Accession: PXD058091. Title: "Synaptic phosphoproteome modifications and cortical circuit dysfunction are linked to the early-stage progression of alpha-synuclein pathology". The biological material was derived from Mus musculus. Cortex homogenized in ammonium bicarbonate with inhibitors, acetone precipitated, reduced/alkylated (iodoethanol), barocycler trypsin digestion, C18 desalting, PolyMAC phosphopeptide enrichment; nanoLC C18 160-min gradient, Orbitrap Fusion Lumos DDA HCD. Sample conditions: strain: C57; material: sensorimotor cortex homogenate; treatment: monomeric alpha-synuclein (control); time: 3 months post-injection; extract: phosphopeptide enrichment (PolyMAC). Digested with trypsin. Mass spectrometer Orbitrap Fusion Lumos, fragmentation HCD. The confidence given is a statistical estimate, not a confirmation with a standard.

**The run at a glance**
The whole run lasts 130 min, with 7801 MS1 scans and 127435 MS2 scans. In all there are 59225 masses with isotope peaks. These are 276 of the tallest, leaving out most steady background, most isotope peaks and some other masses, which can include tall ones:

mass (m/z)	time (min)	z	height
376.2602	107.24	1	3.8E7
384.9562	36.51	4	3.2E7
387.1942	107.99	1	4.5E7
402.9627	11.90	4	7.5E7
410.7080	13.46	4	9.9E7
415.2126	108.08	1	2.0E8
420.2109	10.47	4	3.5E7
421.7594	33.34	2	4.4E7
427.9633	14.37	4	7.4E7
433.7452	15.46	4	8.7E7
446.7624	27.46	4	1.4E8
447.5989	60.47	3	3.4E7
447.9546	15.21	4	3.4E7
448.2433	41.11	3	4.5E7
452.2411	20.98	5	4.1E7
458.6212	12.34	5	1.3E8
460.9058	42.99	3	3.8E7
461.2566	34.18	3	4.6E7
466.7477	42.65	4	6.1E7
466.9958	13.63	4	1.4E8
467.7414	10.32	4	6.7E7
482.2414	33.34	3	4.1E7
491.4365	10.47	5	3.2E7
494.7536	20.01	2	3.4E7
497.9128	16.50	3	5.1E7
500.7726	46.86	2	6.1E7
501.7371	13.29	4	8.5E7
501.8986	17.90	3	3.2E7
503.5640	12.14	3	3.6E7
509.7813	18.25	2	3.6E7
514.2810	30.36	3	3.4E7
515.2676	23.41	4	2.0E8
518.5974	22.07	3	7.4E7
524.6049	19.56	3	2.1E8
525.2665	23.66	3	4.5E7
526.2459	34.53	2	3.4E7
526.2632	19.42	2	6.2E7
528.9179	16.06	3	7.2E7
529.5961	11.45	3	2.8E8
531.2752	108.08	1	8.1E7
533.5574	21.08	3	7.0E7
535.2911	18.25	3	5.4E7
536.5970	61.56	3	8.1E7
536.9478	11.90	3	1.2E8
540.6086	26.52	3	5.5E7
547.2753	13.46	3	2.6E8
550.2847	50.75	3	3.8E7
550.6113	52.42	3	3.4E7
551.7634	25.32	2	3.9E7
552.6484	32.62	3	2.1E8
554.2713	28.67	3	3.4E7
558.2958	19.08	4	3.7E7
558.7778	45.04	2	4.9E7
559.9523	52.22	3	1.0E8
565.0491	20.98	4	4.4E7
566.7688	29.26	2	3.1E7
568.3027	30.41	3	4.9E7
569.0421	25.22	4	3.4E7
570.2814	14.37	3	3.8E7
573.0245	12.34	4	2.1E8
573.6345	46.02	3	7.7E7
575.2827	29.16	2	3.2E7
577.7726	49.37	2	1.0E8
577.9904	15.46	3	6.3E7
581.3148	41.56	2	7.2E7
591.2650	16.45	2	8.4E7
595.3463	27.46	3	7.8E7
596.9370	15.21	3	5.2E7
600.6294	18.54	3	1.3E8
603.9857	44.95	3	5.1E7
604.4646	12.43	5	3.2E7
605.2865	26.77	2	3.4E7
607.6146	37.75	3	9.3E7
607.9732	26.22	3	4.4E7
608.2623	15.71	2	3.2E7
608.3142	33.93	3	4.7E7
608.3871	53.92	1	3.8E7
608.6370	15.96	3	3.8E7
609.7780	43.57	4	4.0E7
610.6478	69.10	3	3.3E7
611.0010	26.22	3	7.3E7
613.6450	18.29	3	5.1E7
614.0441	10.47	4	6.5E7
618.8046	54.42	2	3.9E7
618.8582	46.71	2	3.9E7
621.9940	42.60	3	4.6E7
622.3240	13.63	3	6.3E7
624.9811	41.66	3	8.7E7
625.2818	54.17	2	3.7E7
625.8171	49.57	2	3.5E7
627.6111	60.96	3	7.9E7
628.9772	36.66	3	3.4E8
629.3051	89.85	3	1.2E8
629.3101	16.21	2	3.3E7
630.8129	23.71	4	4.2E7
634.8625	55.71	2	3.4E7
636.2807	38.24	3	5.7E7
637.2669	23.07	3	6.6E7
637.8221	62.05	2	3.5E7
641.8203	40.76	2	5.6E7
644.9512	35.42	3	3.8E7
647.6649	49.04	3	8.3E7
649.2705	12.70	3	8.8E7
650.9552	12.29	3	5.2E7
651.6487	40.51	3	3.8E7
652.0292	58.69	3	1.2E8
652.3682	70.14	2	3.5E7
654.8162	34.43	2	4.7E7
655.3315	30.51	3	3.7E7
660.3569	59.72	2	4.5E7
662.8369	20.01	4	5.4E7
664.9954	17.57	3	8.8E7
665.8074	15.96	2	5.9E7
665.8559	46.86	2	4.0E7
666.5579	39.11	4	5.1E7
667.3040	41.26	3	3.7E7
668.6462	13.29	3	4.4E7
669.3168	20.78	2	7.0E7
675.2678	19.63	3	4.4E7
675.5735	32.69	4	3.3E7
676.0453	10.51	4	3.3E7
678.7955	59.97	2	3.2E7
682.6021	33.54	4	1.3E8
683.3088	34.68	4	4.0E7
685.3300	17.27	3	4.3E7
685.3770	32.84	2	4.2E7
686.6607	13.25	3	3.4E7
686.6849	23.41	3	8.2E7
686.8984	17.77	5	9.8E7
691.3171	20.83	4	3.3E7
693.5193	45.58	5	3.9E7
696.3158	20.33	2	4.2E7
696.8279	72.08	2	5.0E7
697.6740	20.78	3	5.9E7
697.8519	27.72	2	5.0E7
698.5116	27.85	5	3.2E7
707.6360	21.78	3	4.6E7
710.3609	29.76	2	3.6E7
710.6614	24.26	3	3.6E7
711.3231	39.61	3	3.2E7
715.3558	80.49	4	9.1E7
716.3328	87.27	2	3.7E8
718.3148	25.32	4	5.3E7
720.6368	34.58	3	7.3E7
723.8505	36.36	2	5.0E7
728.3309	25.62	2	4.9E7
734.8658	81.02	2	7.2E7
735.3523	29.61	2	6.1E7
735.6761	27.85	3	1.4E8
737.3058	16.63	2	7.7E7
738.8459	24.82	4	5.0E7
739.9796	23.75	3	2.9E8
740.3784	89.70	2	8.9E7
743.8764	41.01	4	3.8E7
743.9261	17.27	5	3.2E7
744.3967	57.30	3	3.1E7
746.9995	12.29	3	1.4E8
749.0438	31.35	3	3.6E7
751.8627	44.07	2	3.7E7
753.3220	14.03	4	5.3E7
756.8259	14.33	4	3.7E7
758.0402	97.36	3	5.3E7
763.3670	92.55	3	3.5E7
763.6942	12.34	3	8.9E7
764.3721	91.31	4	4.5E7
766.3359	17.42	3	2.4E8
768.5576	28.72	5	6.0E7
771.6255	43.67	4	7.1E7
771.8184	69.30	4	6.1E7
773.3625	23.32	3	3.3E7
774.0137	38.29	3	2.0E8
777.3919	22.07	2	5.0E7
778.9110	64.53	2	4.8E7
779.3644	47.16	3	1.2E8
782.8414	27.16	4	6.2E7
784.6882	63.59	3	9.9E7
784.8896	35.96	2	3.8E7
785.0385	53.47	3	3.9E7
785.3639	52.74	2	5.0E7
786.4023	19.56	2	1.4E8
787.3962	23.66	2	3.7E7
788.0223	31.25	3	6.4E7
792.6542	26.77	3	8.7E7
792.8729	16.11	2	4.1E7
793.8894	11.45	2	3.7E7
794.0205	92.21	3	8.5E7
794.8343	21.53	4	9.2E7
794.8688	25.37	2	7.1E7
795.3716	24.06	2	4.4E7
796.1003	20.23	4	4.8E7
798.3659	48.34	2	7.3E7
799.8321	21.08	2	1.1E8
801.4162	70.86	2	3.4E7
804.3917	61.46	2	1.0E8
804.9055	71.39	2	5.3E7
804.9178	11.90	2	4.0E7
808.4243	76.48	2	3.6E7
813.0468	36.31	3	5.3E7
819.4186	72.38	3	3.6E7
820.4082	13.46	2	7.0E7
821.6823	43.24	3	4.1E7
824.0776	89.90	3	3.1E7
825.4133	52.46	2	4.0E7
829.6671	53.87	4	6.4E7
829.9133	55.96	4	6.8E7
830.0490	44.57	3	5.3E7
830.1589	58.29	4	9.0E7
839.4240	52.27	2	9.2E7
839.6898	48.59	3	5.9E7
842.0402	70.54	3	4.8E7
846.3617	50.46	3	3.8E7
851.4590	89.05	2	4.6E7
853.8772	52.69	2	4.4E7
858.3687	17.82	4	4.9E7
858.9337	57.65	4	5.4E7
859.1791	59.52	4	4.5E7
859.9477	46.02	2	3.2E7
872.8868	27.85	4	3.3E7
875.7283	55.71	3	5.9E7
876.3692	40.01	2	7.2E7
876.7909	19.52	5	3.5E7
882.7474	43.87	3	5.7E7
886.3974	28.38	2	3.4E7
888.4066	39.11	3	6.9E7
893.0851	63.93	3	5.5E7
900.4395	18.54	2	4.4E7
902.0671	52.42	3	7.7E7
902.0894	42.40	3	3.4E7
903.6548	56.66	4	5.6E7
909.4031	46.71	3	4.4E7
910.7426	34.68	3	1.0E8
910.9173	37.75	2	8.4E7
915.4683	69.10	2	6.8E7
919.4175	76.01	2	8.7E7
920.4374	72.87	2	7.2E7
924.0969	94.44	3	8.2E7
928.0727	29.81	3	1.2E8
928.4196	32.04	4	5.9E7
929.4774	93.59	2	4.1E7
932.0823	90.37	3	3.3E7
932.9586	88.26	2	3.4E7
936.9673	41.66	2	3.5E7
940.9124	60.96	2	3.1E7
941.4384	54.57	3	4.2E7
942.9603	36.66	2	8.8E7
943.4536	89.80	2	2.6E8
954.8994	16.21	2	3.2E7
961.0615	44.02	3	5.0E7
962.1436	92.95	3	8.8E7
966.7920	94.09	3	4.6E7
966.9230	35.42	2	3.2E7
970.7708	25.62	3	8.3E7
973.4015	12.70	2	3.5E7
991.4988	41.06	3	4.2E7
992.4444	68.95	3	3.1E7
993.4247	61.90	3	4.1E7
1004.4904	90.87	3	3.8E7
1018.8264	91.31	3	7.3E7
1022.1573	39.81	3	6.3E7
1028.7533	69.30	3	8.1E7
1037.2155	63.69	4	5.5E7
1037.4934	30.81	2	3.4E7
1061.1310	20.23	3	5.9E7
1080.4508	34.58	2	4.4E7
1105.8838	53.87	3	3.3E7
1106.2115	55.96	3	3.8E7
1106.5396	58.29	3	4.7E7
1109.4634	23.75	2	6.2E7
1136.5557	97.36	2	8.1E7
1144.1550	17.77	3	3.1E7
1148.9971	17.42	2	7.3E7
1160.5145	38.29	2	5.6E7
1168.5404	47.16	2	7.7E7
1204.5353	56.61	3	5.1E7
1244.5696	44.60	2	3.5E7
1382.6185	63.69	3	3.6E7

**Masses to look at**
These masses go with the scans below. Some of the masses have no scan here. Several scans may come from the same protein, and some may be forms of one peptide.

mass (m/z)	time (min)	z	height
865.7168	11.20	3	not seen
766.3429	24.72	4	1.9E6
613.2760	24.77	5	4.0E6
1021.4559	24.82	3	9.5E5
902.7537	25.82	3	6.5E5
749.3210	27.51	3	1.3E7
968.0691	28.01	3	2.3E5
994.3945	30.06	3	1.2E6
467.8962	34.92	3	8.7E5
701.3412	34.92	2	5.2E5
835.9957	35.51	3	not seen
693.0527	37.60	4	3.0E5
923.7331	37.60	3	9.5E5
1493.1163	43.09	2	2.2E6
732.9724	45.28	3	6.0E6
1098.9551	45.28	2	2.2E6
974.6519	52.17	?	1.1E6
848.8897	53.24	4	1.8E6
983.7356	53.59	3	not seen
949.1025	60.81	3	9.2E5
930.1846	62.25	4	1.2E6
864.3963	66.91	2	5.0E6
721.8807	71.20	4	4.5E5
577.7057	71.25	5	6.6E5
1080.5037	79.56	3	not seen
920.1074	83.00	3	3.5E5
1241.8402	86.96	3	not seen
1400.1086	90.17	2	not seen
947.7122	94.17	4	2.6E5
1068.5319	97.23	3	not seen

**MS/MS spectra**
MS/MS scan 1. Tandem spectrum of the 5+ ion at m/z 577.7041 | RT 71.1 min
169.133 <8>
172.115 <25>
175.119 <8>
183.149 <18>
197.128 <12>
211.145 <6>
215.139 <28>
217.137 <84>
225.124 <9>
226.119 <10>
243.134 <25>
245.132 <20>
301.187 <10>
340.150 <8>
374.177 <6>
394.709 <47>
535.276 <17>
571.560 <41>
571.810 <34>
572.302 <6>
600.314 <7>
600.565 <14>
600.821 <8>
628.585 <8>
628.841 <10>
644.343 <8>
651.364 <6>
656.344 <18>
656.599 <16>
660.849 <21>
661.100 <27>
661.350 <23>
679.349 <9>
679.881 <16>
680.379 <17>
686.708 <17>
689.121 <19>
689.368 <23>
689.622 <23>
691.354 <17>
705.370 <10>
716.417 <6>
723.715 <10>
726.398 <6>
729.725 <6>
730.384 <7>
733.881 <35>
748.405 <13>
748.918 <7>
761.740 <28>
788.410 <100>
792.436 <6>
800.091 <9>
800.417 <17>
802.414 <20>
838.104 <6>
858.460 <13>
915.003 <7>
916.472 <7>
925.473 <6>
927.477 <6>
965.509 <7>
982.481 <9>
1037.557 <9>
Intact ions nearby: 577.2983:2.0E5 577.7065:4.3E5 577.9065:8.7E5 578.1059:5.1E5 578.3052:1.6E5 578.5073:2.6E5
Peak assignments:
y1+	175.119
internal PI-CO	183.149
internal PI	211.145
internal LE-CO	215.139
a2+	217.137
internal LE-H2O	225.124
internal PQ	226.119
internal LE	243.134
b2+	245.132
b3+	374.177
y8++	394.709
b15+++	535.276
y21+++	686.708
y7+	691.354
y15++	705.370
y16++	733.881
y23+++	761.740
y8+	788.410
y24+++	800.091
b15++	802.414
y9+	925.473
y20++	965.509
y10+	982.481
Proposed sequence: MLEIDPQKVNIHGGAVSLGHPIGMSGAR
Match confidence: high
Other possibilities: none close
From: Acetyl-CoA acetyltransferase, mitochondrial (Acat1, Q8QZT1)

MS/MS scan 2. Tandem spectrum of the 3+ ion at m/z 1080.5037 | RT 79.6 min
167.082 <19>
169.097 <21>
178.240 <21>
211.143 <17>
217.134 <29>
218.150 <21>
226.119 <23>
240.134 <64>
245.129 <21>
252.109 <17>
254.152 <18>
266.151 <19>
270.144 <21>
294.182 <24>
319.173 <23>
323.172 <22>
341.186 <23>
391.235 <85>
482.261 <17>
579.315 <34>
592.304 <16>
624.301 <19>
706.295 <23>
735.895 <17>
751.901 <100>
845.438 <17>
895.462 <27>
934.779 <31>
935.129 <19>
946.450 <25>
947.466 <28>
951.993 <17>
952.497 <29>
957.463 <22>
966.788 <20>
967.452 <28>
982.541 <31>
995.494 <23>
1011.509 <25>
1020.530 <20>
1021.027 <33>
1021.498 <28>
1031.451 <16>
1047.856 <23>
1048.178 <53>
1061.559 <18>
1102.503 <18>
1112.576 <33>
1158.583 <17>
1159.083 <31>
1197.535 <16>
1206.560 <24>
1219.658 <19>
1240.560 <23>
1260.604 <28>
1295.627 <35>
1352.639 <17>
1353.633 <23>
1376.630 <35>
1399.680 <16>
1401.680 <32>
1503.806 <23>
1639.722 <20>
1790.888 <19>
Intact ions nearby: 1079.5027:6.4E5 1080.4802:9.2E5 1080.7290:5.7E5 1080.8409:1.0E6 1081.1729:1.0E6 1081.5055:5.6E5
Peak assignments:
b3-H2O+	254.152
y2+	294.182
b4-H3PO4+	341.186
y3+	391.235
y5+	592.304
b7-H3PO4+	624.301
y14++	751.901
y17++	895.462
y9-NH3+	947.466
y18++	951.993
y18++ M+1	952.497
y19-H2O++	1011.509
y19++	1020.530
y19++ M+1	1021.027
precursor-H3PO4+++	1047.856
y10+	1061.559
y21++	1158.583
y21++ M+1	1159.083
y25++	1352.639
b16-H3PO4+	1639.722
Proposed sequence: ASLS(ph)PDASDFEHITADTPSRPLSATSNPFK
Match confidence: medium
Other possibilities: AS(ph)LSPDASDFEHITADTPSRPLSATSNPFK (very low)
The site of the modification is ambiguous.
From: Cytospin-B (Specc1, Q5SXY1)

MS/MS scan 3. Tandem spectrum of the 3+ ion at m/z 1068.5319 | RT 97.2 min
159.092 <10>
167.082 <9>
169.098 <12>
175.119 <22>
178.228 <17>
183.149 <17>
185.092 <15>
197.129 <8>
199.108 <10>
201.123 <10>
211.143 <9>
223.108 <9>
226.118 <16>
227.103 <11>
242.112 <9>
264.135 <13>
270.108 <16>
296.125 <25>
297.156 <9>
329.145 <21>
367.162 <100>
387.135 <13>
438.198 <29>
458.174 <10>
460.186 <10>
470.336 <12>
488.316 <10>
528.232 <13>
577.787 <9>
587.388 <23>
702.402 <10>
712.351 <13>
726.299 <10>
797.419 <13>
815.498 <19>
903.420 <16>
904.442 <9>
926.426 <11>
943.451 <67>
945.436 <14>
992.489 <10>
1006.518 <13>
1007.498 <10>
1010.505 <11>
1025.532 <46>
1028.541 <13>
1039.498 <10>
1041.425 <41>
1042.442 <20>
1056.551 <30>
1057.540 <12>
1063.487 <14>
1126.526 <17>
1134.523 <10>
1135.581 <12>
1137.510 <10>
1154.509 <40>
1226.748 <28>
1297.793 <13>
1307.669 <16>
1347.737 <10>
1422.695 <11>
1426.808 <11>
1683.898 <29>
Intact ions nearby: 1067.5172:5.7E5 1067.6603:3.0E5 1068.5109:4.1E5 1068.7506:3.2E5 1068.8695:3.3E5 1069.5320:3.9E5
Peak assignments:
y1+	175.119
internal PGD	270.108
internal PPGD	367.162
internal PC(cam)E	387.135
y4+	488.316
y5+	587.388
y6+	702.402
y7+	815.498
b9-H3PO4+	943.451
y19++	1025.532
b9+	1041.425
b10+	1154.509
y11+	1226.748
y12+	1297.793
b13-H3PO4+	1307.669
b14-H3PO4+	1422.695
y13+	1426.808
y15+	1683.898
Proposed sequence: RVSSSS(ph)ELDLPPGDPC(cam)EAGLLQLDVSLLR
Match confidence: very low
Other possibilities: RVSSS(ph)SELDLPPGDPC(cam)EAGLLQLDVSLLR (very low); RVSS(ph)SSELDLPPGDPC(cam)EAGLLQLDVSLLR (very low); RVS(ph)SSSELDLPPGDPC(cam)EAGLLQLDVSLLR (very low)
The site of the modification is ambiguous.
From: Unconventional myosin-XVIIIa (Myo18a, Q9JMH9)

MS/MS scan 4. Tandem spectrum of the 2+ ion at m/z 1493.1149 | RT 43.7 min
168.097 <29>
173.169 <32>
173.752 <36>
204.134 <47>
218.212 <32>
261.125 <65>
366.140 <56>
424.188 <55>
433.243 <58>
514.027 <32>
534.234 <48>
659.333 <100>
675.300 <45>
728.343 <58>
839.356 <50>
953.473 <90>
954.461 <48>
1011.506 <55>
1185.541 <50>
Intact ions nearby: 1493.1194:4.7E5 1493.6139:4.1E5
Peak assignments:
y2+	204.134
internal PY	261.125
internal PYY	424.188
y4+	433.243
y6+	659.333
b6+	675.300
y7-H3PO4+	728.343
y10-H3PO4+	953.473
Proposed sequence: LGEDPYYTENGGGQGYSSGPGAS(ph)PETQGK selected as M+2
Match confidence: low
Other possibilities: none close
From: Hematopoietic progenitor cell antigen CD34 (Cd34, Q64314), if the peptide is right

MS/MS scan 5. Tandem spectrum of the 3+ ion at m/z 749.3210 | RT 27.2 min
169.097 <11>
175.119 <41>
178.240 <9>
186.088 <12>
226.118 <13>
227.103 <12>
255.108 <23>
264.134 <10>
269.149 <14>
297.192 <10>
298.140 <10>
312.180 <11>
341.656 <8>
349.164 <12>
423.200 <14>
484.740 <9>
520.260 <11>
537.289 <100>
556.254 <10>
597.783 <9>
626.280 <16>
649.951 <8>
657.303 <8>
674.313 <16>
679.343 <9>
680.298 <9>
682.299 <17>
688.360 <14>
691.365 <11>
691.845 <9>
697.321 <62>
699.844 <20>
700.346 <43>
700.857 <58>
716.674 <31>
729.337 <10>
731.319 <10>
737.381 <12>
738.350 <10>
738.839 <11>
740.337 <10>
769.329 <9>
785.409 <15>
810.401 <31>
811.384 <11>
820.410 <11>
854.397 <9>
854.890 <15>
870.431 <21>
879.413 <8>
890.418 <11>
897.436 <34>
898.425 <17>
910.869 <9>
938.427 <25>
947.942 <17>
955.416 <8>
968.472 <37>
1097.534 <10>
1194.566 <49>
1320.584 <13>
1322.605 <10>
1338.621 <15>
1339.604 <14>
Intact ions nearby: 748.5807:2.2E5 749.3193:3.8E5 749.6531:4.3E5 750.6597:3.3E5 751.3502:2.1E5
Peak assignments:
internal PA	169.097
y1+	175.119
b3+	186.088
internal PQ	226.118
internal PE	227.103
b4-H2O+	255.108
y4++	269.149
internal PEA	298.140
y2+	312.180
y5++	349.164
b6-H2O+	423.200
y8++	484.740
y4-NH3+	520.260
y4+	537.289
y10++	597.783
b14-H3PO4++	626.280
y5-NH3+	680.298
y5+	697.321
y13-H2O++	729.337
y13++	738.350
y6+	810.401
y15-H3PO4++	854.397
y7-H2O+	879.413
y7+	897.436
y17-H3PO4++	938.427
y8+	968.472
y10+	1194.566
y12+	1338.621
Proposed sequence: AGGSPAS(ph)YHGSPEASLC(cam)PQHR
Match confidence: medium
Other possibilities: AGGS(ph)PASYHGSPEASLC(cam)PQHR (very low); AGGSPASYHGS(ph)PEASLC(cam)PQHR (very low)
The site of the modification is ambiguous.
From: MKIAA1065 protein (Epn2, Q69ZS5)

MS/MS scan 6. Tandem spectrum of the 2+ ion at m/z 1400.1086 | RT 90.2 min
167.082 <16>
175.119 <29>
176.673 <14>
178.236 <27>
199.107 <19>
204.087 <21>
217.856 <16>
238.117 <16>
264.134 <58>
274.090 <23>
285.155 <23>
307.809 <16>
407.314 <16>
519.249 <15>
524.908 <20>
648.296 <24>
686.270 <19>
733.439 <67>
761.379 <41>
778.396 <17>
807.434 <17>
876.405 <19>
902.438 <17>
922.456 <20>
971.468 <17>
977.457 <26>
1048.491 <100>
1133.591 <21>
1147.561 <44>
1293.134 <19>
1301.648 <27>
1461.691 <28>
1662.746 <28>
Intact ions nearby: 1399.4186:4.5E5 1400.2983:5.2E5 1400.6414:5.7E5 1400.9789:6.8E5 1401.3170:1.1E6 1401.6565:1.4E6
Peak assignments:
y1+	175.119
y4+	519.249
y5+	648.296
y6+	761.379
y7+	876.405
y8+	977.457
y9+	1048.491
y10+	1147.561
y12+	1461.691
Proposed sequence: LSS(ph)PLESQQQC(cam)WQVATDIENTER
Match confidence: low
Other possibilities: LSSPLES(ph)QQQC(cam)WQVATDIENTER (very low); LS(ph)SPLESQQQC(cam)WQVATDIENTER (very low)
The site of the modification is ambiguous.
From: Regulator of G-protein signaling 7-binding protein (Rgs7bp, Q8BQP9)

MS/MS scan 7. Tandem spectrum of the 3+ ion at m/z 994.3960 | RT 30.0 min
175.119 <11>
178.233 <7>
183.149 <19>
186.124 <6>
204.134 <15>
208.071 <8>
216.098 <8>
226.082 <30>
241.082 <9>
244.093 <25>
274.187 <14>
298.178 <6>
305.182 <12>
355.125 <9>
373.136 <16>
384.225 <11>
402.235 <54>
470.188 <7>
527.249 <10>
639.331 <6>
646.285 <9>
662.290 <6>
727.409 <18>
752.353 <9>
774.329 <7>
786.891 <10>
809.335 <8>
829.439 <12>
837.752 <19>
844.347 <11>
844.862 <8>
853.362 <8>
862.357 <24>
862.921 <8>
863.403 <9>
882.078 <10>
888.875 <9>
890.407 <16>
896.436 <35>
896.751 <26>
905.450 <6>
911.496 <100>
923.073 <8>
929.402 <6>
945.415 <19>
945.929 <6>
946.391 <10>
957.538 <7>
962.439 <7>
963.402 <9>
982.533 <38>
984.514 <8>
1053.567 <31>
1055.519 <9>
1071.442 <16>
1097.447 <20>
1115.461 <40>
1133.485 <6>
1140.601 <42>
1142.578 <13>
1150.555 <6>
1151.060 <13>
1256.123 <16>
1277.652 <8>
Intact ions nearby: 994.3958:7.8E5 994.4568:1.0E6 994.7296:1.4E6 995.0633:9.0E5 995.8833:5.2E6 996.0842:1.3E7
Peak assignments:
y1+	175.119
y2+	274.187
y12++	639.331
b6+	646.285
y6+	727.409
y15-H3PO4++	786.891
b8-H2O+	844.347
b8+	862.357
y8+	911.496
b9+	963.402
y9+	982.533
y10+	1053.567
y11+	1140.601
y12+	1277.652
Proposed sequence: SRDESASETS(ph)T(ph)PS(ph)EHSAAPSPQVEVR
Match confidence: medium
Other possibilities: none close
From: Unconventional myosin-XVIIIa (Myo18a, Q9JMH9), if the peptide is right

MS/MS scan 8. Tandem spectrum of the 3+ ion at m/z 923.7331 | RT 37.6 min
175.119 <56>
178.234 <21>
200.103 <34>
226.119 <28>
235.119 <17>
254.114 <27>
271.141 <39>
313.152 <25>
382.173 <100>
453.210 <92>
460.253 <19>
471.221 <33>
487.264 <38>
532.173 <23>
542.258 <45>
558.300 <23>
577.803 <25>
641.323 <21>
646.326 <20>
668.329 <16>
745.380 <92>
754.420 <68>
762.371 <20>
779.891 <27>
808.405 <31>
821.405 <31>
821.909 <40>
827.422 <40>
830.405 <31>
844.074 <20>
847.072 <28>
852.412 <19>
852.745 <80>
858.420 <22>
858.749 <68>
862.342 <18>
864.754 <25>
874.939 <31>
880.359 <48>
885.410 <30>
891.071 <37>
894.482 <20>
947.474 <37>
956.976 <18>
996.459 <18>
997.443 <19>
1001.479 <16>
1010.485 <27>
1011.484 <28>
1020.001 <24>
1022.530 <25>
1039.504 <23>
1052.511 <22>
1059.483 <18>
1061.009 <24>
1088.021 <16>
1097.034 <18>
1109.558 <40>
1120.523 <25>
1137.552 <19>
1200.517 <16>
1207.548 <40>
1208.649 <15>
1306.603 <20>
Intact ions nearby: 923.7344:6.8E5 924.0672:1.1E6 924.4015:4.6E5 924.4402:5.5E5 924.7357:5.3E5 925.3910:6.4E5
Peak assignments:
y1+	175.119
a3+	226.119
b3+	254.114
internal AAQ	271.141
b4+	382.173
b5+	453.210
y11++	577.803
y12++	646.326
y14++	745.380
y15-H3PO4++	779.891
y7+	827.422
y16-H3PO4++	830.405
precursor-H3PO4+++	891.071
y18-H3PO4++	947.474
y18++	996.459
y20-H3PO4++	1059.483
y11-NH3+	1137.552
Proposed sequence: (pyro)-QAAQATGS(ph)PHTS(ph)PTHGGGRPMPMPVR
Match confidence: fairly high
Other possibilities: none close
From: Dystrobrevin (Dtnb, G3UXK0)

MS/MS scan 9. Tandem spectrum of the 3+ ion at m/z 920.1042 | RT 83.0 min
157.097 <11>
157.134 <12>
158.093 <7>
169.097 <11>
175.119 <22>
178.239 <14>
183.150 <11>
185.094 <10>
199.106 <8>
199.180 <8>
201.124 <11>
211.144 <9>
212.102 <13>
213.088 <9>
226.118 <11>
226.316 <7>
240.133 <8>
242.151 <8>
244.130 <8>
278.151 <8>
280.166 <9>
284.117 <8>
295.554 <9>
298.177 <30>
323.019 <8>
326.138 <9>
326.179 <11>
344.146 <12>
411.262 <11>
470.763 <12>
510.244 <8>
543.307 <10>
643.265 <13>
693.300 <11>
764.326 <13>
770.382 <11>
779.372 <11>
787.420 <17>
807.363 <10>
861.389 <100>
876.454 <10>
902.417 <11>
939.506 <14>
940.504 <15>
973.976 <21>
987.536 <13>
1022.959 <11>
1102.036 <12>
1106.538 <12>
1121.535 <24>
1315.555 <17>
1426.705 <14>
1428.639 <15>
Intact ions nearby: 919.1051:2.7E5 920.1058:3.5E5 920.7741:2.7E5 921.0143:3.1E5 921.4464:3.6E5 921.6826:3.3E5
Peak assignments:
a2+	157.134
y1-NH3+	158.093
y1+	175.119
internal PAA	240.133
b3+	242.151
y6+	693.300
y7+	764.326
b8-H2O+	770.382
y8+	861.389
y10+	1121.535
Proposed sequence: AIGTAC(cam)TLDKLSS(ph)PAAFLPAC(cam)SSPSR
Match confidence: low
Other possibilities: AIGTAC(cam)TLDKLS(ph)SPAAFLPAC(cam)SSPSR (very low); AIGTAC(cam)T(ph)LDKLSSPAAFLPAC(cam)SSPSR (very low); AIGT(ph)AC(cam)TLDKLSSPAAFLPAC(cam)SSPSR (very low)
The site of the modification is ambiguous.
From: C2 domain-containing protein 5 (C2cd5, Q7TPS5), if the peptide is right

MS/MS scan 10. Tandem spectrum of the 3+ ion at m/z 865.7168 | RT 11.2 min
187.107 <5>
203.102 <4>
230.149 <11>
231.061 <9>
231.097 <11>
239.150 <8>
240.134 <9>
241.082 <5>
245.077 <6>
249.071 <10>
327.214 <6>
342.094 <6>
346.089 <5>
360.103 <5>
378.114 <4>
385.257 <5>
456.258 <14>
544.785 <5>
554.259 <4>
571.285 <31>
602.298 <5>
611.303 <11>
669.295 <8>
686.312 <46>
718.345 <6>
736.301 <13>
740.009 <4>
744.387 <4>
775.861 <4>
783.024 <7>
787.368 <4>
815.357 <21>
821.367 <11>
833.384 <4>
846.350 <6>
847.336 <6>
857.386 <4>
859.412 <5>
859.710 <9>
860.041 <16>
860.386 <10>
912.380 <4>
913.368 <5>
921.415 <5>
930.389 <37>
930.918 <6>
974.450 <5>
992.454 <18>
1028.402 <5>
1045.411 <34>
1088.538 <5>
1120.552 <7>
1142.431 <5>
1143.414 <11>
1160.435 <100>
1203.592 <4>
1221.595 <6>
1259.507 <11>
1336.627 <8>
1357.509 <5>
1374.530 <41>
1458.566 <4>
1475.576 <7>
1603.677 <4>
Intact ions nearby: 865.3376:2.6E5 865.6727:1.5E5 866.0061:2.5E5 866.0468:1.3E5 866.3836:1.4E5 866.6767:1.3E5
Peak assignments: nothing assigned
Proposed sequence: none found

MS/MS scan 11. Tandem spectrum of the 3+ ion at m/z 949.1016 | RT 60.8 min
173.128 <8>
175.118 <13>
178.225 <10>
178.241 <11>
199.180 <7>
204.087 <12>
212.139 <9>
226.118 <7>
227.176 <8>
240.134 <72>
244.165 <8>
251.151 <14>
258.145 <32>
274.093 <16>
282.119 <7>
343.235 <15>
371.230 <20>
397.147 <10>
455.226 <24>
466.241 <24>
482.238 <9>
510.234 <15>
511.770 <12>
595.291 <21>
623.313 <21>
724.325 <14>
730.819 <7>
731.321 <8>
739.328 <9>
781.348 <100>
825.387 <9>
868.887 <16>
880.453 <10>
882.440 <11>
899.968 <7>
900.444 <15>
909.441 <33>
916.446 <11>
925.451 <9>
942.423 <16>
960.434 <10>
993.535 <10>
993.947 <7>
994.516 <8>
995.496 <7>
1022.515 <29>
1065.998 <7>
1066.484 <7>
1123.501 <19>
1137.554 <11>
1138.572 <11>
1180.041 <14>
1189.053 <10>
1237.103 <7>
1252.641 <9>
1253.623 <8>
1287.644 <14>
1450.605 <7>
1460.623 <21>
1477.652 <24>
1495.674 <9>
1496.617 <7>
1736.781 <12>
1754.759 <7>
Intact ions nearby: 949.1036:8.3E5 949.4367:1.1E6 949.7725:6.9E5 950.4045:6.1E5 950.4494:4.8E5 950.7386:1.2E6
Peak assignments:
y1+	175.118
internal II-CO	199.180
internal II	227.176
b3-H2O+	240.134
internal HL	251.151
b3+	258.145
internal SGH	282.119
a4+	343.235
b4+	371.230
internal DSGH	397.147
y8++	455.226
y4+	466.241
y9++	511.770
y5+	595.291
y6+	724.325
y7+	781.348
b9+	880.453
y8+	909.441
precursor-H3PO4+++	916.446
b10+	993.535
y9+	1022.515
y10+	1137.554
y23-H3PO4++	1189.053
b13+	1252.641
y14-H3PO4+	1495.674
Proposed sequence: GSIILDSGHLSTASSS(ph)DDLKGEEGSFR
Match confidence: low
Other possibilities: GSIILDSGHLSTASS(ph)SDDLKGEEGSFR (very low); GSIILDSGHLSTAS(ph)SSDDLKGEEGSFR (very low)
The site of the modification is ambiguous.
From: Unconventional myosin-XVIIIa (Myo18a, Q9JMH9)

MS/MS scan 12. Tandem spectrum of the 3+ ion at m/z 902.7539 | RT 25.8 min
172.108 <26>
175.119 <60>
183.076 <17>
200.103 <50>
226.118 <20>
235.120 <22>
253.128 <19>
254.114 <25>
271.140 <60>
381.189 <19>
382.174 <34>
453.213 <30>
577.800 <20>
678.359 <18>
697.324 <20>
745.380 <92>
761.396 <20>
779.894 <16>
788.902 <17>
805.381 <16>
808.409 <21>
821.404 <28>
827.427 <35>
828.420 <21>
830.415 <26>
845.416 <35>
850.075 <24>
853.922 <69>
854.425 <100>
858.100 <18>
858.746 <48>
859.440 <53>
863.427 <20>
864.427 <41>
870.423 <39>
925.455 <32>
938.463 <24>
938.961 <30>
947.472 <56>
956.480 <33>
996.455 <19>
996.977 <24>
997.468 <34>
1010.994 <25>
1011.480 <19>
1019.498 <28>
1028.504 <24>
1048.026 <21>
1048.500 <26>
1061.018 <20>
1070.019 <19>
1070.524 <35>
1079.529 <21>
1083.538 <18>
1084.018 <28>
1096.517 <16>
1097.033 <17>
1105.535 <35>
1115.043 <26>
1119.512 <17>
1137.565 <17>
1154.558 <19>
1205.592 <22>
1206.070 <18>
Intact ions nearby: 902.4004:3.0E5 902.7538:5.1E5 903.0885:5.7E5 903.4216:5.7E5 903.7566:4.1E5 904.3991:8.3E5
Against scan 8, this peptide measures about 62.94 Da lighter. The peaks in common include that scan's y1+, y7+, y11++, y14++ and y18++.
Peak assignments:
a2+	172.108
y1+	175.119
b2-NH3+	183.076
b2+	200.103
b3-H2O+	253.128
b3-NH3+	254.114
b3+	271.140
b4-H2O+	381.189
b4-NH3+	382.174
b5-NH3+	453.213
y11++	577.800
b8-H2O+	697.324
y14++	745.380
y15-H3PO4++	779.894
y7+	827.427
y16-H3PO4++	830.415
y18-H3PO4++	947.472
y18++	996.455
y20-H3PO4++	1019.498
y21-H3PO4++	1070.019
y21-H3PO4++ M+1	1070.524
y22-H3PO4++	1105.535
b12-H3PO4+	1119.512
y11-NH3+	1137.565
Proposed sequence: QAAQATGSPHTS(ph)PTHGGGRPMPMPVR
Match confidence: medium
Other possibilities: QAAQATGSPHT(ph)SPTHGGGRPMPMPVR (very low)
The site of the modification is ambiguous.
From: Dystrobrevin (Dtnb, G3UXK0)

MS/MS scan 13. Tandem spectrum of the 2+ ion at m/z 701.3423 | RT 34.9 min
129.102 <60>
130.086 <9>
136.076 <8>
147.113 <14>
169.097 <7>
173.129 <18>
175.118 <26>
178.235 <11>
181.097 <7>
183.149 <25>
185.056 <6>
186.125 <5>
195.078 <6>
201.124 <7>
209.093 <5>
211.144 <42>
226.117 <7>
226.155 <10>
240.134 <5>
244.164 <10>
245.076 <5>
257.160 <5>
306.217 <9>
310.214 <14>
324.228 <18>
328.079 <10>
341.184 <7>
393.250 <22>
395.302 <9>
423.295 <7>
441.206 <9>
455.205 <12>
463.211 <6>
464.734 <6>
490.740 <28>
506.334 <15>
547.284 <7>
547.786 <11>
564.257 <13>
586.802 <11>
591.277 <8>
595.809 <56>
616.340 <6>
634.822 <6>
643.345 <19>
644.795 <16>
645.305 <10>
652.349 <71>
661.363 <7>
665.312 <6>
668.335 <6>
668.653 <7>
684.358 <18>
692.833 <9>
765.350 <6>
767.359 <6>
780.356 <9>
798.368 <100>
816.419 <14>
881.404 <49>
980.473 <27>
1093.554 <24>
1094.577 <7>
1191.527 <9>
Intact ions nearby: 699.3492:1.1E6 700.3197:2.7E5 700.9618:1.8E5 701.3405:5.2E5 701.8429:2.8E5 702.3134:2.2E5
Peak assignments:
y1+	175.118
a2+	183.149
b2+	211.144
b3-H2O+	306.217
internal PLV	310.214
b3+	324.228
a4+	395.302
b4+	423.295
y7-H3PO4++	441.206
y3+	463.211
y8-H3PO4++	490.740
b5-H3PO4+	506.334
y9-H3PO4++	547.284
y4+	564.257
y10-H3PO4++	595.809
y10++	644.795
precursor-H3PO4++	652.349
precursor-NH3++	692.833
y6-H2O+	780.356
y6+	798.368
y7-H3PO4+	881.404
y8-H3PO4+	980.473
y9-H3PO4+	1093.554
y9+	1191.527
Proposed sequence: LPLVT(ph)PHTQC(cam)R
Match confidence: high
Other possibilities: none close
From: 26S proteasome regulatory subunit 4 (Psmc1, P62192)

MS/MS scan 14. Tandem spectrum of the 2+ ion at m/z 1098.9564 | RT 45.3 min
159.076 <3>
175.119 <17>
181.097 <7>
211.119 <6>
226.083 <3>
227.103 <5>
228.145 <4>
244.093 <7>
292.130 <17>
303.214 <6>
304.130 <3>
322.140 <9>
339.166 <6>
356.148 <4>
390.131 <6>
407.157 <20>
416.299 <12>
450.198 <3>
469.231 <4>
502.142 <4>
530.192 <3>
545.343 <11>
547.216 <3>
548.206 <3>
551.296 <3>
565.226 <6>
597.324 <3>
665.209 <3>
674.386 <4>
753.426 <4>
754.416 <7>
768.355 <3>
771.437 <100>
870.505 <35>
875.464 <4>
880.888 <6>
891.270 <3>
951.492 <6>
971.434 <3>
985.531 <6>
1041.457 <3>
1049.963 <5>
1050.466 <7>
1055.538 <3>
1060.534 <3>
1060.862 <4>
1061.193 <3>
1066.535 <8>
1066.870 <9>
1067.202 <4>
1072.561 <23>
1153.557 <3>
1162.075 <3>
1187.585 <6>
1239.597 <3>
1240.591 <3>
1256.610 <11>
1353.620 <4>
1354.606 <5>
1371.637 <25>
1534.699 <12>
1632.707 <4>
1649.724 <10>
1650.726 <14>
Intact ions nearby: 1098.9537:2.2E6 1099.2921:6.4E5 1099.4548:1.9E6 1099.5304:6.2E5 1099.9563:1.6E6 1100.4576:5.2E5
Peak assignments:
b2+	159.076
y1+	175.119
internal PE	227.103
internal QD	244.093
internal YQ	292.130
y2+	303.214
b3-H2O+	304.130
b3+	322.140
internal PEE	356.148
internal YQD	407.157
y3+	416.299
b4+	450.198
internal PEEL	469.231
y4+	545.343
b5-H2O+	547.216
b5-NH3+	548.206
b5+	565.226
internal PEELK	597.324
y5+	674.386
y6-H2O+	753.426
y6-NH3+	754.416
y6+	771.437
y7+	870.505
y8+	985.531
precursor-H3PO4++	1049.963
precursor-H3PO4++ M+1	1050.466
y9-NH3+	1055.538
y9+	1072.561
y10+	1187.585
y11-H3PO4+	1256.610
y12-H3PO4+	1371.637
y13-H3PO4+	1534.699
y14-H3PO4+	1649.724
y14-H3PO4+ M+1	1650.726
Proposed sequence: SAYQDYDS(ph)DSDVPEELKR
Match confidence: high
Other possibilities: none close
From: Syndetin (Vps50, Q8CI71)

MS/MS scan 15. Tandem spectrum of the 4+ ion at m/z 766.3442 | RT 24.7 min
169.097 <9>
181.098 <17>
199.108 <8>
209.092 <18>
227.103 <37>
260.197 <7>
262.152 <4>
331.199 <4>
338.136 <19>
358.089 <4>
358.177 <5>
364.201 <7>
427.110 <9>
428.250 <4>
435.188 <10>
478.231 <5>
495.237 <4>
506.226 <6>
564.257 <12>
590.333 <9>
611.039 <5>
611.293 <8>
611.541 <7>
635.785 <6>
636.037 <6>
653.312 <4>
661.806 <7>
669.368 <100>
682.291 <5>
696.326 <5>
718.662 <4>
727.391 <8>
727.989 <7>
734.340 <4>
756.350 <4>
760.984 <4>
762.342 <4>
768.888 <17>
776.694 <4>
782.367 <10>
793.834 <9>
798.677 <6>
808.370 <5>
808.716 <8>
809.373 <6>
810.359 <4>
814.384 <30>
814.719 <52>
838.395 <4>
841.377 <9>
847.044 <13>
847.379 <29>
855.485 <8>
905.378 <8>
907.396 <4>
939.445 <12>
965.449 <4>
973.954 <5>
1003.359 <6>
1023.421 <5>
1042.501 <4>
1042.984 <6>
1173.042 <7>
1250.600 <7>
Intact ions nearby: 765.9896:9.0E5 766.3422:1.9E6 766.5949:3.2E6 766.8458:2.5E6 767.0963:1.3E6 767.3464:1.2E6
Peak assignments:
a2+	199.108
b2-H2O+	209.092
b2+	227.103
y2+	260.197
b3-H2O+	338.136
internal PPY	358.177
y6++	364.201
y7++	428.250
b4-H2O+	435.188
internal PPYH	495.237
b5-H2O+	506.226
y5+	590.333
y6+	727.391
y18+++	727.989
y13++	768.888
y21+++	847.044
y21+++ M+1	847.379
y7+	855.485
y16++	939.445
y17-H3PO4++	973.954
y18-H3PO4++	1042.501
Proposed sequence: EPEPAPPYHS(ph)PEDSRDHADKHGC(cam)IIK
Match confidence: fairly high
Other possibilities: none close
From: Isoform 12 of Potassium voltage-gated channel subfamily KQT member 2 (Kcnq2, Q9Z351-12) (or a close relative)

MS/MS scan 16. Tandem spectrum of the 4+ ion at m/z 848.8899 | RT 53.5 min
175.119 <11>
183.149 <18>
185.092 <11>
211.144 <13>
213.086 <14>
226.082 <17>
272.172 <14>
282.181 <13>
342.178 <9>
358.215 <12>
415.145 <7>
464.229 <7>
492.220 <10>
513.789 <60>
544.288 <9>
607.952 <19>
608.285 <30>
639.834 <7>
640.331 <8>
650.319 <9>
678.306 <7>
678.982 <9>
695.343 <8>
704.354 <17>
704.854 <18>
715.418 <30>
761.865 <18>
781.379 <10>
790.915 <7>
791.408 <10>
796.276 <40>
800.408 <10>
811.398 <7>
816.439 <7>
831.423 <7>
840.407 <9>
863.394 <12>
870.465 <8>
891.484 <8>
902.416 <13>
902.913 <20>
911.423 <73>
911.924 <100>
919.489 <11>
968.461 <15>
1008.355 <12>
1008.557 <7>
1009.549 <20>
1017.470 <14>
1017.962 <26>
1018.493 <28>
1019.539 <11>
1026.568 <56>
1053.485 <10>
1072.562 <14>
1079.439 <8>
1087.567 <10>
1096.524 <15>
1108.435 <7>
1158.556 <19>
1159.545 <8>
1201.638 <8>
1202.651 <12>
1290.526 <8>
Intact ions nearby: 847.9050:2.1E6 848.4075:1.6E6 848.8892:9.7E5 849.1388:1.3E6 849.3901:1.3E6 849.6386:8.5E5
Peak assignments:
y1+	175.119
y2+	272.172
internal PLA	282.181
y6++	358.215
internal DPSD	415.145
y9++	513.789
y16+++	607.952
y16+++ M+1	608.285
y11++	639.834
y11++ M+1	640.331
y12-H2O++	695.343
y12++	704.354
y12++ M+1	704.854
y6+	715.418
y13++	761.865
y16-H2O++	902.416
y16-NH3++	902.913
y16++	911.423
y16++ M+1	911.924
y9-H2O+	1008.557
y9-NH3+	1009.549
y18++	1017.470
y9+	1026.568
Proposed sequence: SSS(ph)PTSHWKPLAPDPSDDEHDPVDSISRPR
Match confidence: low
Other possibilities: SS(ph)SPTSHWKPLAPDPSDDEHDPVDSISRPR (very low); SSSPTS(ph)HWKPLAPDPSDDEHDPVDSISRPR (very low); S(ph)SSPTSHWKPLAPDPSDDEHDPVDSISRPR (very low)
The site of the modification is ambiguous.
From: Unconventional myosin-XVIIIa (Myo18a, Q9JMH9), if the peptide is right

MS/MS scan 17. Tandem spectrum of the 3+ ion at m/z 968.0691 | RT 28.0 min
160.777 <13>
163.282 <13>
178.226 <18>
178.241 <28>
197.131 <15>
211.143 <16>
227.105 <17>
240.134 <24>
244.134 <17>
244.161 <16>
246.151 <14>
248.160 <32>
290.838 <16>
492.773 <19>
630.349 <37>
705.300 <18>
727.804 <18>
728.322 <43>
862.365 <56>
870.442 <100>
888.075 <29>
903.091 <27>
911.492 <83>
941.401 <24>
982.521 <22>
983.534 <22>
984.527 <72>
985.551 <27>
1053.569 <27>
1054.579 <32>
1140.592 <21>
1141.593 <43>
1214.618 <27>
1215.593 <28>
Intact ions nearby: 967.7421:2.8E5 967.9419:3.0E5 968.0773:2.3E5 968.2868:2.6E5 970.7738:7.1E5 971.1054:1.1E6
Peak assignments: nothing assigned
Proposed sequence: no confident match

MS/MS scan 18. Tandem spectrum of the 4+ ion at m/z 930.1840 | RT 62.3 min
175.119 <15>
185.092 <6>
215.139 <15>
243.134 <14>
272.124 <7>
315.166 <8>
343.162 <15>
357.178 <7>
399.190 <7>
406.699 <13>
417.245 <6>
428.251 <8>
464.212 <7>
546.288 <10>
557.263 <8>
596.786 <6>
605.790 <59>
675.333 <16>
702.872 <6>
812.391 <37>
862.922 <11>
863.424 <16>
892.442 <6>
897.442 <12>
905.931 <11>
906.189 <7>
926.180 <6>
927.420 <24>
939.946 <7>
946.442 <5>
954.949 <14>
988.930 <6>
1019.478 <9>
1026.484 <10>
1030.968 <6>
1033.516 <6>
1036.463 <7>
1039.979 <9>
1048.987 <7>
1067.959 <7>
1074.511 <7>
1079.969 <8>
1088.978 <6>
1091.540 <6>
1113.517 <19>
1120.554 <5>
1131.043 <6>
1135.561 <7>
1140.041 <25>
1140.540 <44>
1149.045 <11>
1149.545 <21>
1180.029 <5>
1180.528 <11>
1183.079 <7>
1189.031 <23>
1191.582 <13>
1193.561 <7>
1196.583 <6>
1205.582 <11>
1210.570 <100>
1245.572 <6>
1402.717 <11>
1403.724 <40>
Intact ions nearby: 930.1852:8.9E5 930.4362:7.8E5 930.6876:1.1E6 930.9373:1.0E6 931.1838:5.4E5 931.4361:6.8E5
Peak assignments:
y1+	175.119
internal PS	185.092
a2+	215.139
b2+	243.134
internal EAA	272.124
internal PSVD	399.190
y6++	406.699
y3+	417.245
y7++	464.212
y4+	546.288
y9++	557.263
y10-H2O++	596.786
y10++	605.790
y5+	675.333
y6+	812.391
b17-H3PO4++	897.442
y7+	927.420
b18-H3PO4++	954.949
y8+	1026.484
b20-H3PO4++	1048.987
b20-H2O++	1088.978
y9+	1113.517
b22-H3PO4++	1149.045
b22-H3PO4++ M+1	1149.545
b22-H2O++	1189.031
b23-H3PO4++	1205.582
y10+	1210.570
b23-H2O++	1245.572
Proposed sequence: LEGT(ph)PAC(cam)RPSEAALRDSDTSISIPSVDHEELER
Match confidence: low
Other possibilities: LEGTPAC(cam)RPSEAALRDS(ph)DTSISIPSVDHEELER (very low); LEGTPAC(cam)RPS(ph)EAALRDSDTSISIPSVDHEELER (very low)
The site of the modification is ambiguous.
From: Isoform 12 of Potassium voltage-gated channel subfamily KQT member 2 (Kcnq2, Q9Z351-12) (or a close relative)

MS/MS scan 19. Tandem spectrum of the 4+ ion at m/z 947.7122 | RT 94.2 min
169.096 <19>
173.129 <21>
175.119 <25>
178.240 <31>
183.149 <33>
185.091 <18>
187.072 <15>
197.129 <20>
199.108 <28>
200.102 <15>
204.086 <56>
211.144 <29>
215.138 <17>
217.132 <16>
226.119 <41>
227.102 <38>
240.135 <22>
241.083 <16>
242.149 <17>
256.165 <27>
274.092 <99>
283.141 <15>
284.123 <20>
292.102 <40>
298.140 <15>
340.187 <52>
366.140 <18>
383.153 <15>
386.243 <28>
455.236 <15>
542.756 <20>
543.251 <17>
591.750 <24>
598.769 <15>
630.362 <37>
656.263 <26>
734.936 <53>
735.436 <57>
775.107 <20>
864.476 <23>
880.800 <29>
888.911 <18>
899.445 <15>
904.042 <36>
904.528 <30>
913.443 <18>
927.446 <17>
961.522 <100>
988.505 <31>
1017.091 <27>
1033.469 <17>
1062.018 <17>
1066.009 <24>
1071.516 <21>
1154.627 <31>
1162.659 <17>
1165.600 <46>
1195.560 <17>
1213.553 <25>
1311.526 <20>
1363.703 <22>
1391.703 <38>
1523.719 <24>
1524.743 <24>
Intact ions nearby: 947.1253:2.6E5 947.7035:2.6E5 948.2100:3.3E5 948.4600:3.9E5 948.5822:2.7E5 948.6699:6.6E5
Peak assignments:
internal PAA	240.135
internal PLE	340.187
y4+	386.243
y13+++	455.236
b10-H3PO4++	542.756
b10++	591.750
y6+	630.362
b11++	656.263
y8+	864.476
y9+	961.522
y18++	988.505
y19++	1062.018
b11-H3PO4+	1213.553
b11+	1311.526
y13+	1363.703
y14+	1523.719
y27-NH3++	1524.743
Proposed sequence: S(ph)LQRASTDNEELLQFPLELC(cam)SDSLPPHPFPAAK
Match confidence: low
Other possibilities: SLQRAS(ph)TDNEELLQFPLELC(cam)SDSLPPHPFPAAK (very low); SLQRAST(ph)DNEELLQFPLELC(cam)SDSLPPHPFPAAK (very low)
The site of the modification is ambiguous.
From: C2 domain-containing protein 5 (C2cd5, Q7TPS5)

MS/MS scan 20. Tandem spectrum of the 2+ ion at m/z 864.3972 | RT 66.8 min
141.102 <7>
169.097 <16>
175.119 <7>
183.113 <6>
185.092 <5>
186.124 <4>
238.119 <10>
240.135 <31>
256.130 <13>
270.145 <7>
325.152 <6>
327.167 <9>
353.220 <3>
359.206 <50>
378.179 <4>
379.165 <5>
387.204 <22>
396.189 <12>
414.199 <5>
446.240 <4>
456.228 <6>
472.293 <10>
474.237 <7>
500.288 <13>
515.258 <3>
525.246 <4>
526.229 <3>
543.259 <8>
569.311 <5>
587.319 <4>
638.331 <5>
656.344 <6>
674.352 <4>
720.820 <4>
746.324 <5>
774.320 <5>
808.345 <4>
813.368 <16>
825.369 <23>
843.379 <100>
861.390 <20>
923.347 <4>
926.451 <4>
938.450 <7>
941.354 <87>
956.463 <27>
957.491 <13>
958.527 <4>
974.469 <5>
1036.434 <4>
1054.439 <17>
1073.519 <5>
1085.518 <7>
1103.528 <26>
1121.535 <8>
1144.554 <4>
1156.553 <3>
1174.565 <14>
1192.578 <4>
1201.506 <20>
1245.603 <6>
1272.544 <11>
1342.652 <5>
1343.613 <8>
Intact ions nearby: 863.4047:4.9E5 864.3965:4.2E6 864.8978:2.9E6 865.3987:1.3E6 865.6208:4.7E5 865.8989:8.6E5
Peak assignments:
internal PA-CO	141.102
internal PA	169.097
y1+	175.119
b2-H2O+	183.113
internal SP	185.092
internal SPA-H2O	238.119
internal PAA	240.135
internal SPA	256.130
b3-H2O+	270.145
internal SPAA	327.167
y3+	359.206
internal PAAF	387.204
internal PAAFL	500.288
y5-H3PO4+	515.258
b7-H2O+	656.344
b7+	674.352
y13++	720.820
y7-H3PO4+	746.324
y8-H3PO4+	843.379
y8-H2O+	923.347
y8+	941.354
y9-H3PO4+	956.463
y9-H2O+	1036.434
y9+	1054.439
y10-H3PO4+	1103.528
y11-H3PO4+	1174.565
y10+	1201.506
y12-H3PO4+	1245.603
y11+	1272.544
y13-H3PO4+	1342.652
Proposed sequence: LSSPAAFLPAC(cam)SS(ph)PSR
Match confidence: medium
Other possibilities: LSSPAAFLPAC(cam)S(ph)SPSR (very low)
The site of the modification is ambiguous.
From: C2 domain-containing protein 5 (C2cd5, Q7TPS5)

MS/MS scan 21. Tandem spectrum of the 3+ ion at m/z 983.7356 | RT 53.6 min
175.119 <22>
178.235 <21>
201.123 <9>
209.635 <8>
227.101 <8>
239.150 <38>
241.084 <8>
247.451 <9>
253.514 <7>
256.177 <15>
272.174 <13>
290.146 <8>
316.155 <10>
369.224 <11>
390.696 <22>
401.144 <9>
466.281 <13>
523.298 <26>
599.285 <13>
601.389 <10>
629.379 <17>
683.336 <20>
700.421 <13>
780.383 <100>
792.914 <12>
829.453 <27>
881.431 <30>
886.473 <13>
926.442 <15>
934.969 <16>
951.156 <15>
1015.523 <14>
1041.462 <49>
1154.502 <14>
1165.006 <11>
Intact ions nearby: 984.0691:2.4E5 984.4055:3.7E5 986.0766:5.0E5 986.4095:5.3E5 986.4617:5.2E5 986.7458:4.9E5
Peak assignments:
y1+	175.119
b2-NH3+	239.150
b2+	256.177
y2+	272.174
y3+	369.224
y7++	390.696
y4+	466.281
y5+	523.298
b5+	629.379
y6+	683.336
b6+	700.421
y7+	780.383
b7+	829.453
y8+	881.431
b8+	886.473
b9+	1015.523
y9+	1041.462
Proposed sequence: VRPYIAEGES(ph)DTDS(ph)DLC(cam)TPC(cam)GPPPR
Match confidence: low
Other possibilities: VRPYIAEGESDT(ph)DS(ph)DLC(cam)TPC(cam)GPPPR (very low); VRPYIAEGES(ph)DT(ph)DSDLC(cam)TPC(cam)GPPPR (very low)
The site of the modification is ambiguous.
From: Isoform 12 of Potassium voltage-gated channel subfamily KQT member 2 (Kcnq2, Q9Z351-12) (or a close relative)

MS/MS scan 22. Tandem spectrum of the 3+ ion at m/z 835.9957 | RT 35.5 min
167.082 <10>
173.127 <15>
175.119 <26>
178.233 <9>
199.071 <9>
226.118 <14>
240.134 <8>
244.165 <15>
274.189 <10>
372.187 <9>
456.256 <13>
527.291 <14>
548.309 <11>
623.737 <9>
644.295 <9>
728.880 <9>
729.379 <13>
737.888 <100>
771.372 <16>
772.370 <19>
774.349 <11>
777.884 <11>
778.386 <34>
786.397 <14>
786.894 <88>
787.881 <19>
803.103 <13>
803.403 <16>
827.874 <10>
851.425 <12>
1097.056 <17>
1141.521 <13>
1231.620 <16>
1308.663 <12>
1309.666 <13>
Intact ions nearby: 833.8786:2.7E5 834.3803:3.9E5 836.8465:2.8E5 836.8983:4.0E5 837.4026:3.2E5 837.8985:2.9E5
Peak assignments: nothing assigned
Proposed sequence: no confident match

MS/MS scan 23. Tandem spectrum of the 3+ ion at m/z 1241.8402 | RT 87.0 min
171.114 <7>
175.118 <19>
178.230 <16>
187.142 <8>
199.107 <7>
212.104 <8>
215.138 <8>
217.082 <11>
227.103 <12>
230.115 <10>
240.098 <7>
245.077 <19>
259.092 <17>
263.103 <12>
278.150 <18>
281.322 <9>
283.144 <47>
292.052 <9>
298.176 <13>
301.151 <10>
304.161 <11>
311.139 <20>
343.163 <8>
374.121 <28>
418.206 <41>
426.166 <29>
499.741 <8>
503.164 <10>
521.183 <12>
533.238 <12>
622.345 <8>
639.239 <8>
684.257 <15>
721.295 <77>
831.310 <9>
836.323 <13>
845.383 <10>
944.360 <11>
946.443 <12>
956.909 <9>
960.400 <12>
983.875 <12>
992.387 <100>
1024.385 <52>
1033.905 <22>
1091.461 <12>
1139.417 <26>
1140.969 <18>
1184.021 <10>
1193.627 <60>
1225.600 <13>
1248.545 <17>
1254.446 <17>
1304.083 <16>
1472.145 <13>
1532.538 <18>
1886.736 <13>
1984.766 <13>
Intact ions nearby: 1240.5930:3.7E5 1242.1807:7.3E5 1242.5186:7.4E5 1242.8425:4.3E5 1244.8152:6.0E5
Peak assignments:
y1+	175.118
internal PE-CO	199.107
internal QT-H2O	212.104
internal TI	215.138
internal DE-CO	217.082
internal PE	227.103
internal QT	230.115
internal DE	245.077
internal EE	259.092
internal FD	263.103
a2+	283.144
internal TAQ	301.151
y2+	304.161
b2+	311.139
internal DEE	374.121
y3+	418.206
b3+	426.166
y4+	533.238
b5+	684.257
y6+	721.295
b6+	831.310
y7+	836.323
y17-NH3++	983.875
y17++	992.387
y9+	1024.385
y18-H3PO4++	1033.905
y10+	1139.417
y20-H3PO4++	1140.969
y11+	1254.446
y13+	1532.538
y16+	1886.736
Proposed sequence: YFDEEFTAQTITIT(ph)PPEKYDDDGMDGMDNER
Match confidence: fairly high
Other possibilities: none close
From: RAC-gamma serine/threonine-protein kinase (Akt3, Q9WUA6)

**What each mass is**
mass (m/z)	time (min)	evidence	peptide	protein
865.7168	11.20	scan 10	not assigned	-
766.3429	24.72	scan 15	EPEPAPPYHS(ph)PEDSRDHADKHGC(cam)IIK	Kcnq2 (or a close relative)
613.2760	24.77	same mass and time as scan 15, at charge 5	EPEPAPPYHS(ph)PEDSRDHADKHGC(cam)IIK	Kcnq2 (or a close relative)
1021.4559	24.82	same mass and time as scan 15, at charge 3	EPEPAPPYHS(ph)PEDSRDHADKHGC(cam)IIK	Kcnq2 (or a close relative)
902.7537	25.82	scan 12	QAAQATGSPHTS(ph)PTHGGGRPMPMPVR (site uncertain)	Dtnb
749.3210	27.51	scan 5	AGGSPAS(ph)YHGSPEASLC(cam)PQHR (site uncertain)	Epn2
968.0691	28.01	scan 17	not assigned	-
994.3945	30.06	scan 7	SRDESASETS(ph)T(ph)PS(ph)EHSAAPSPQVEVR (uncertain)	Myo18a, if the peptide is right
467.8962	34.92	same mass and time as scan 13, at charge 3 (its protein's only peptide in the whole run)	LPLVT(ph)PHTQC(cam)R	Psmc1 (rests on one peptide)
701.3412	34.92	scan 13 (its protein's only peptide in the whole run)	LPLVT(ph)PHTQC(cam)R	Psmc1 (rests on one peptide)
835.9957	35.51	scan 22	not assigned	-
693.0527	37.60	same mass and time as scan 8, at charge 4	(pyro)-QAAQATGS(ph)PHTS(ph)PTHGGGRPMPMPVR	Dtnb
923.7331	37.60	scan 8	(pyro)-QAAQATGS(ph)PHTS(ph)PTHGGGRPMPMPVR	Dtnb
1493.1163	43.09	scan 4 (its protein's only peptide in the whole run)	LGEDPYYTENGGGQGYSSGPGAS(ph)PETQGK selected as M+2 (uncertain)	Cd34, if the peptide is right (rests on one peptide)
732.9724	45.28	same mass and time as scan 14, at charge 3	SAYQDYDS(ph)DSDVPEELKR	Vps50
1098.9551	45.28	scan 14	SAYQDYDS(ph)DSDVPEELKR	Vps50
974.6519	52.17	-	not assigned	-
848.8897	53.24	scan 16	SSS(ph)PTSHWKPLAPDPSDDEHDPVDSISRPR (only a guess)	Myo18a, if the peptide is right
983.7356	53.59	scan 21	VRPYIAEGES(ph)DTDS(ph)DLC(cam)TPC(cam)GPPPR (site uncertain)	Kcnq2 (or a close relative)
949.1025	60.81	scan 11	GSIILDSGHLSTASSS(ph)DDLKGEEGSFR (site uncertain)	Myo18a
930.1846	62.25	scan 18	LEGT(ph)PAC(cam)RPSEAALRDSDTSISIPSVDHEELER (site uncertain)	Kcnq2 (or a close relative)
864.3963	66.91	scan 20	LSSPAAFLPAC(cam)SS(ph)PSR (site uncertain)	C2cd5
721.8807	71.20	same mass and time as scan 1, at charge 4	MLEIDPQKVNIHGGAVSLGHPIGMSGAR	Acat1
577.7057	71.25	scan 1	MLEIDPQKVNIHGGAVSLGHPIGMSGAR	Acat1
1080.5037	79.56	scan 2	ASLS(ph)PDASDFEHITADTPSRPLSATSNPFK (site uncertain)	Specc1
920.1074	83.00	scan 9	AIGTAC(cam)TLDKLSS(ph)PAAFLPAC(cam)SSPSR (only a guess)	C2cd5, if the peptide is right
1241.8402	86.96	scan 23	YFDEEFTAQTITIT(ph)PPEKYDDDGMDGMDNER	Akt3
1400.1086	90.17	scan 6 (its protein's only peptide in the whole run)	LSS(ph)PLESQQQC(cam)WQVATDIENTER (site uncertain)	Rgs7bp (rests on one peptide)
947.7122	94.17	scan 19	S(ph)LQRASTDNEELLQFPLELC(cam)SDSLPPHPFPAAK (site uncertain)	C2cd5
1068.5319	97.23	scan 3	RVSSSS(ph)ELDLPPGDPC(cam)EAGLLQLDVSLLR (site uncertain)	Myo18a

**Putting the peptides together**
- Scans 3 and 11: 2 peptides of Unconventional myosin-XVIIIa (Myo18a, Q9JMH9). These scans cover residues 88-114 and 1061-1089 of its 2050 residues. Scans 7 and 16 may belong here too.
- Scans 15, 18 and 21: 3 peptides of Isoform 12 of Potassium voltage-gated channel subfamily KQT member 2 (Kcnq2, Q9Z351-12). These scans cover residues 664-689, 766-798 and 828-852 of its 870 residues. Each could also come from a close relative.
- Scans 19 and 20: 2 peptides of C2 domain-containing protein 5 (C2cd5, Q7TPS5). These scans cover residues 248-263 and 812-844 of its 1016 residues. Scan 9 may belong here too.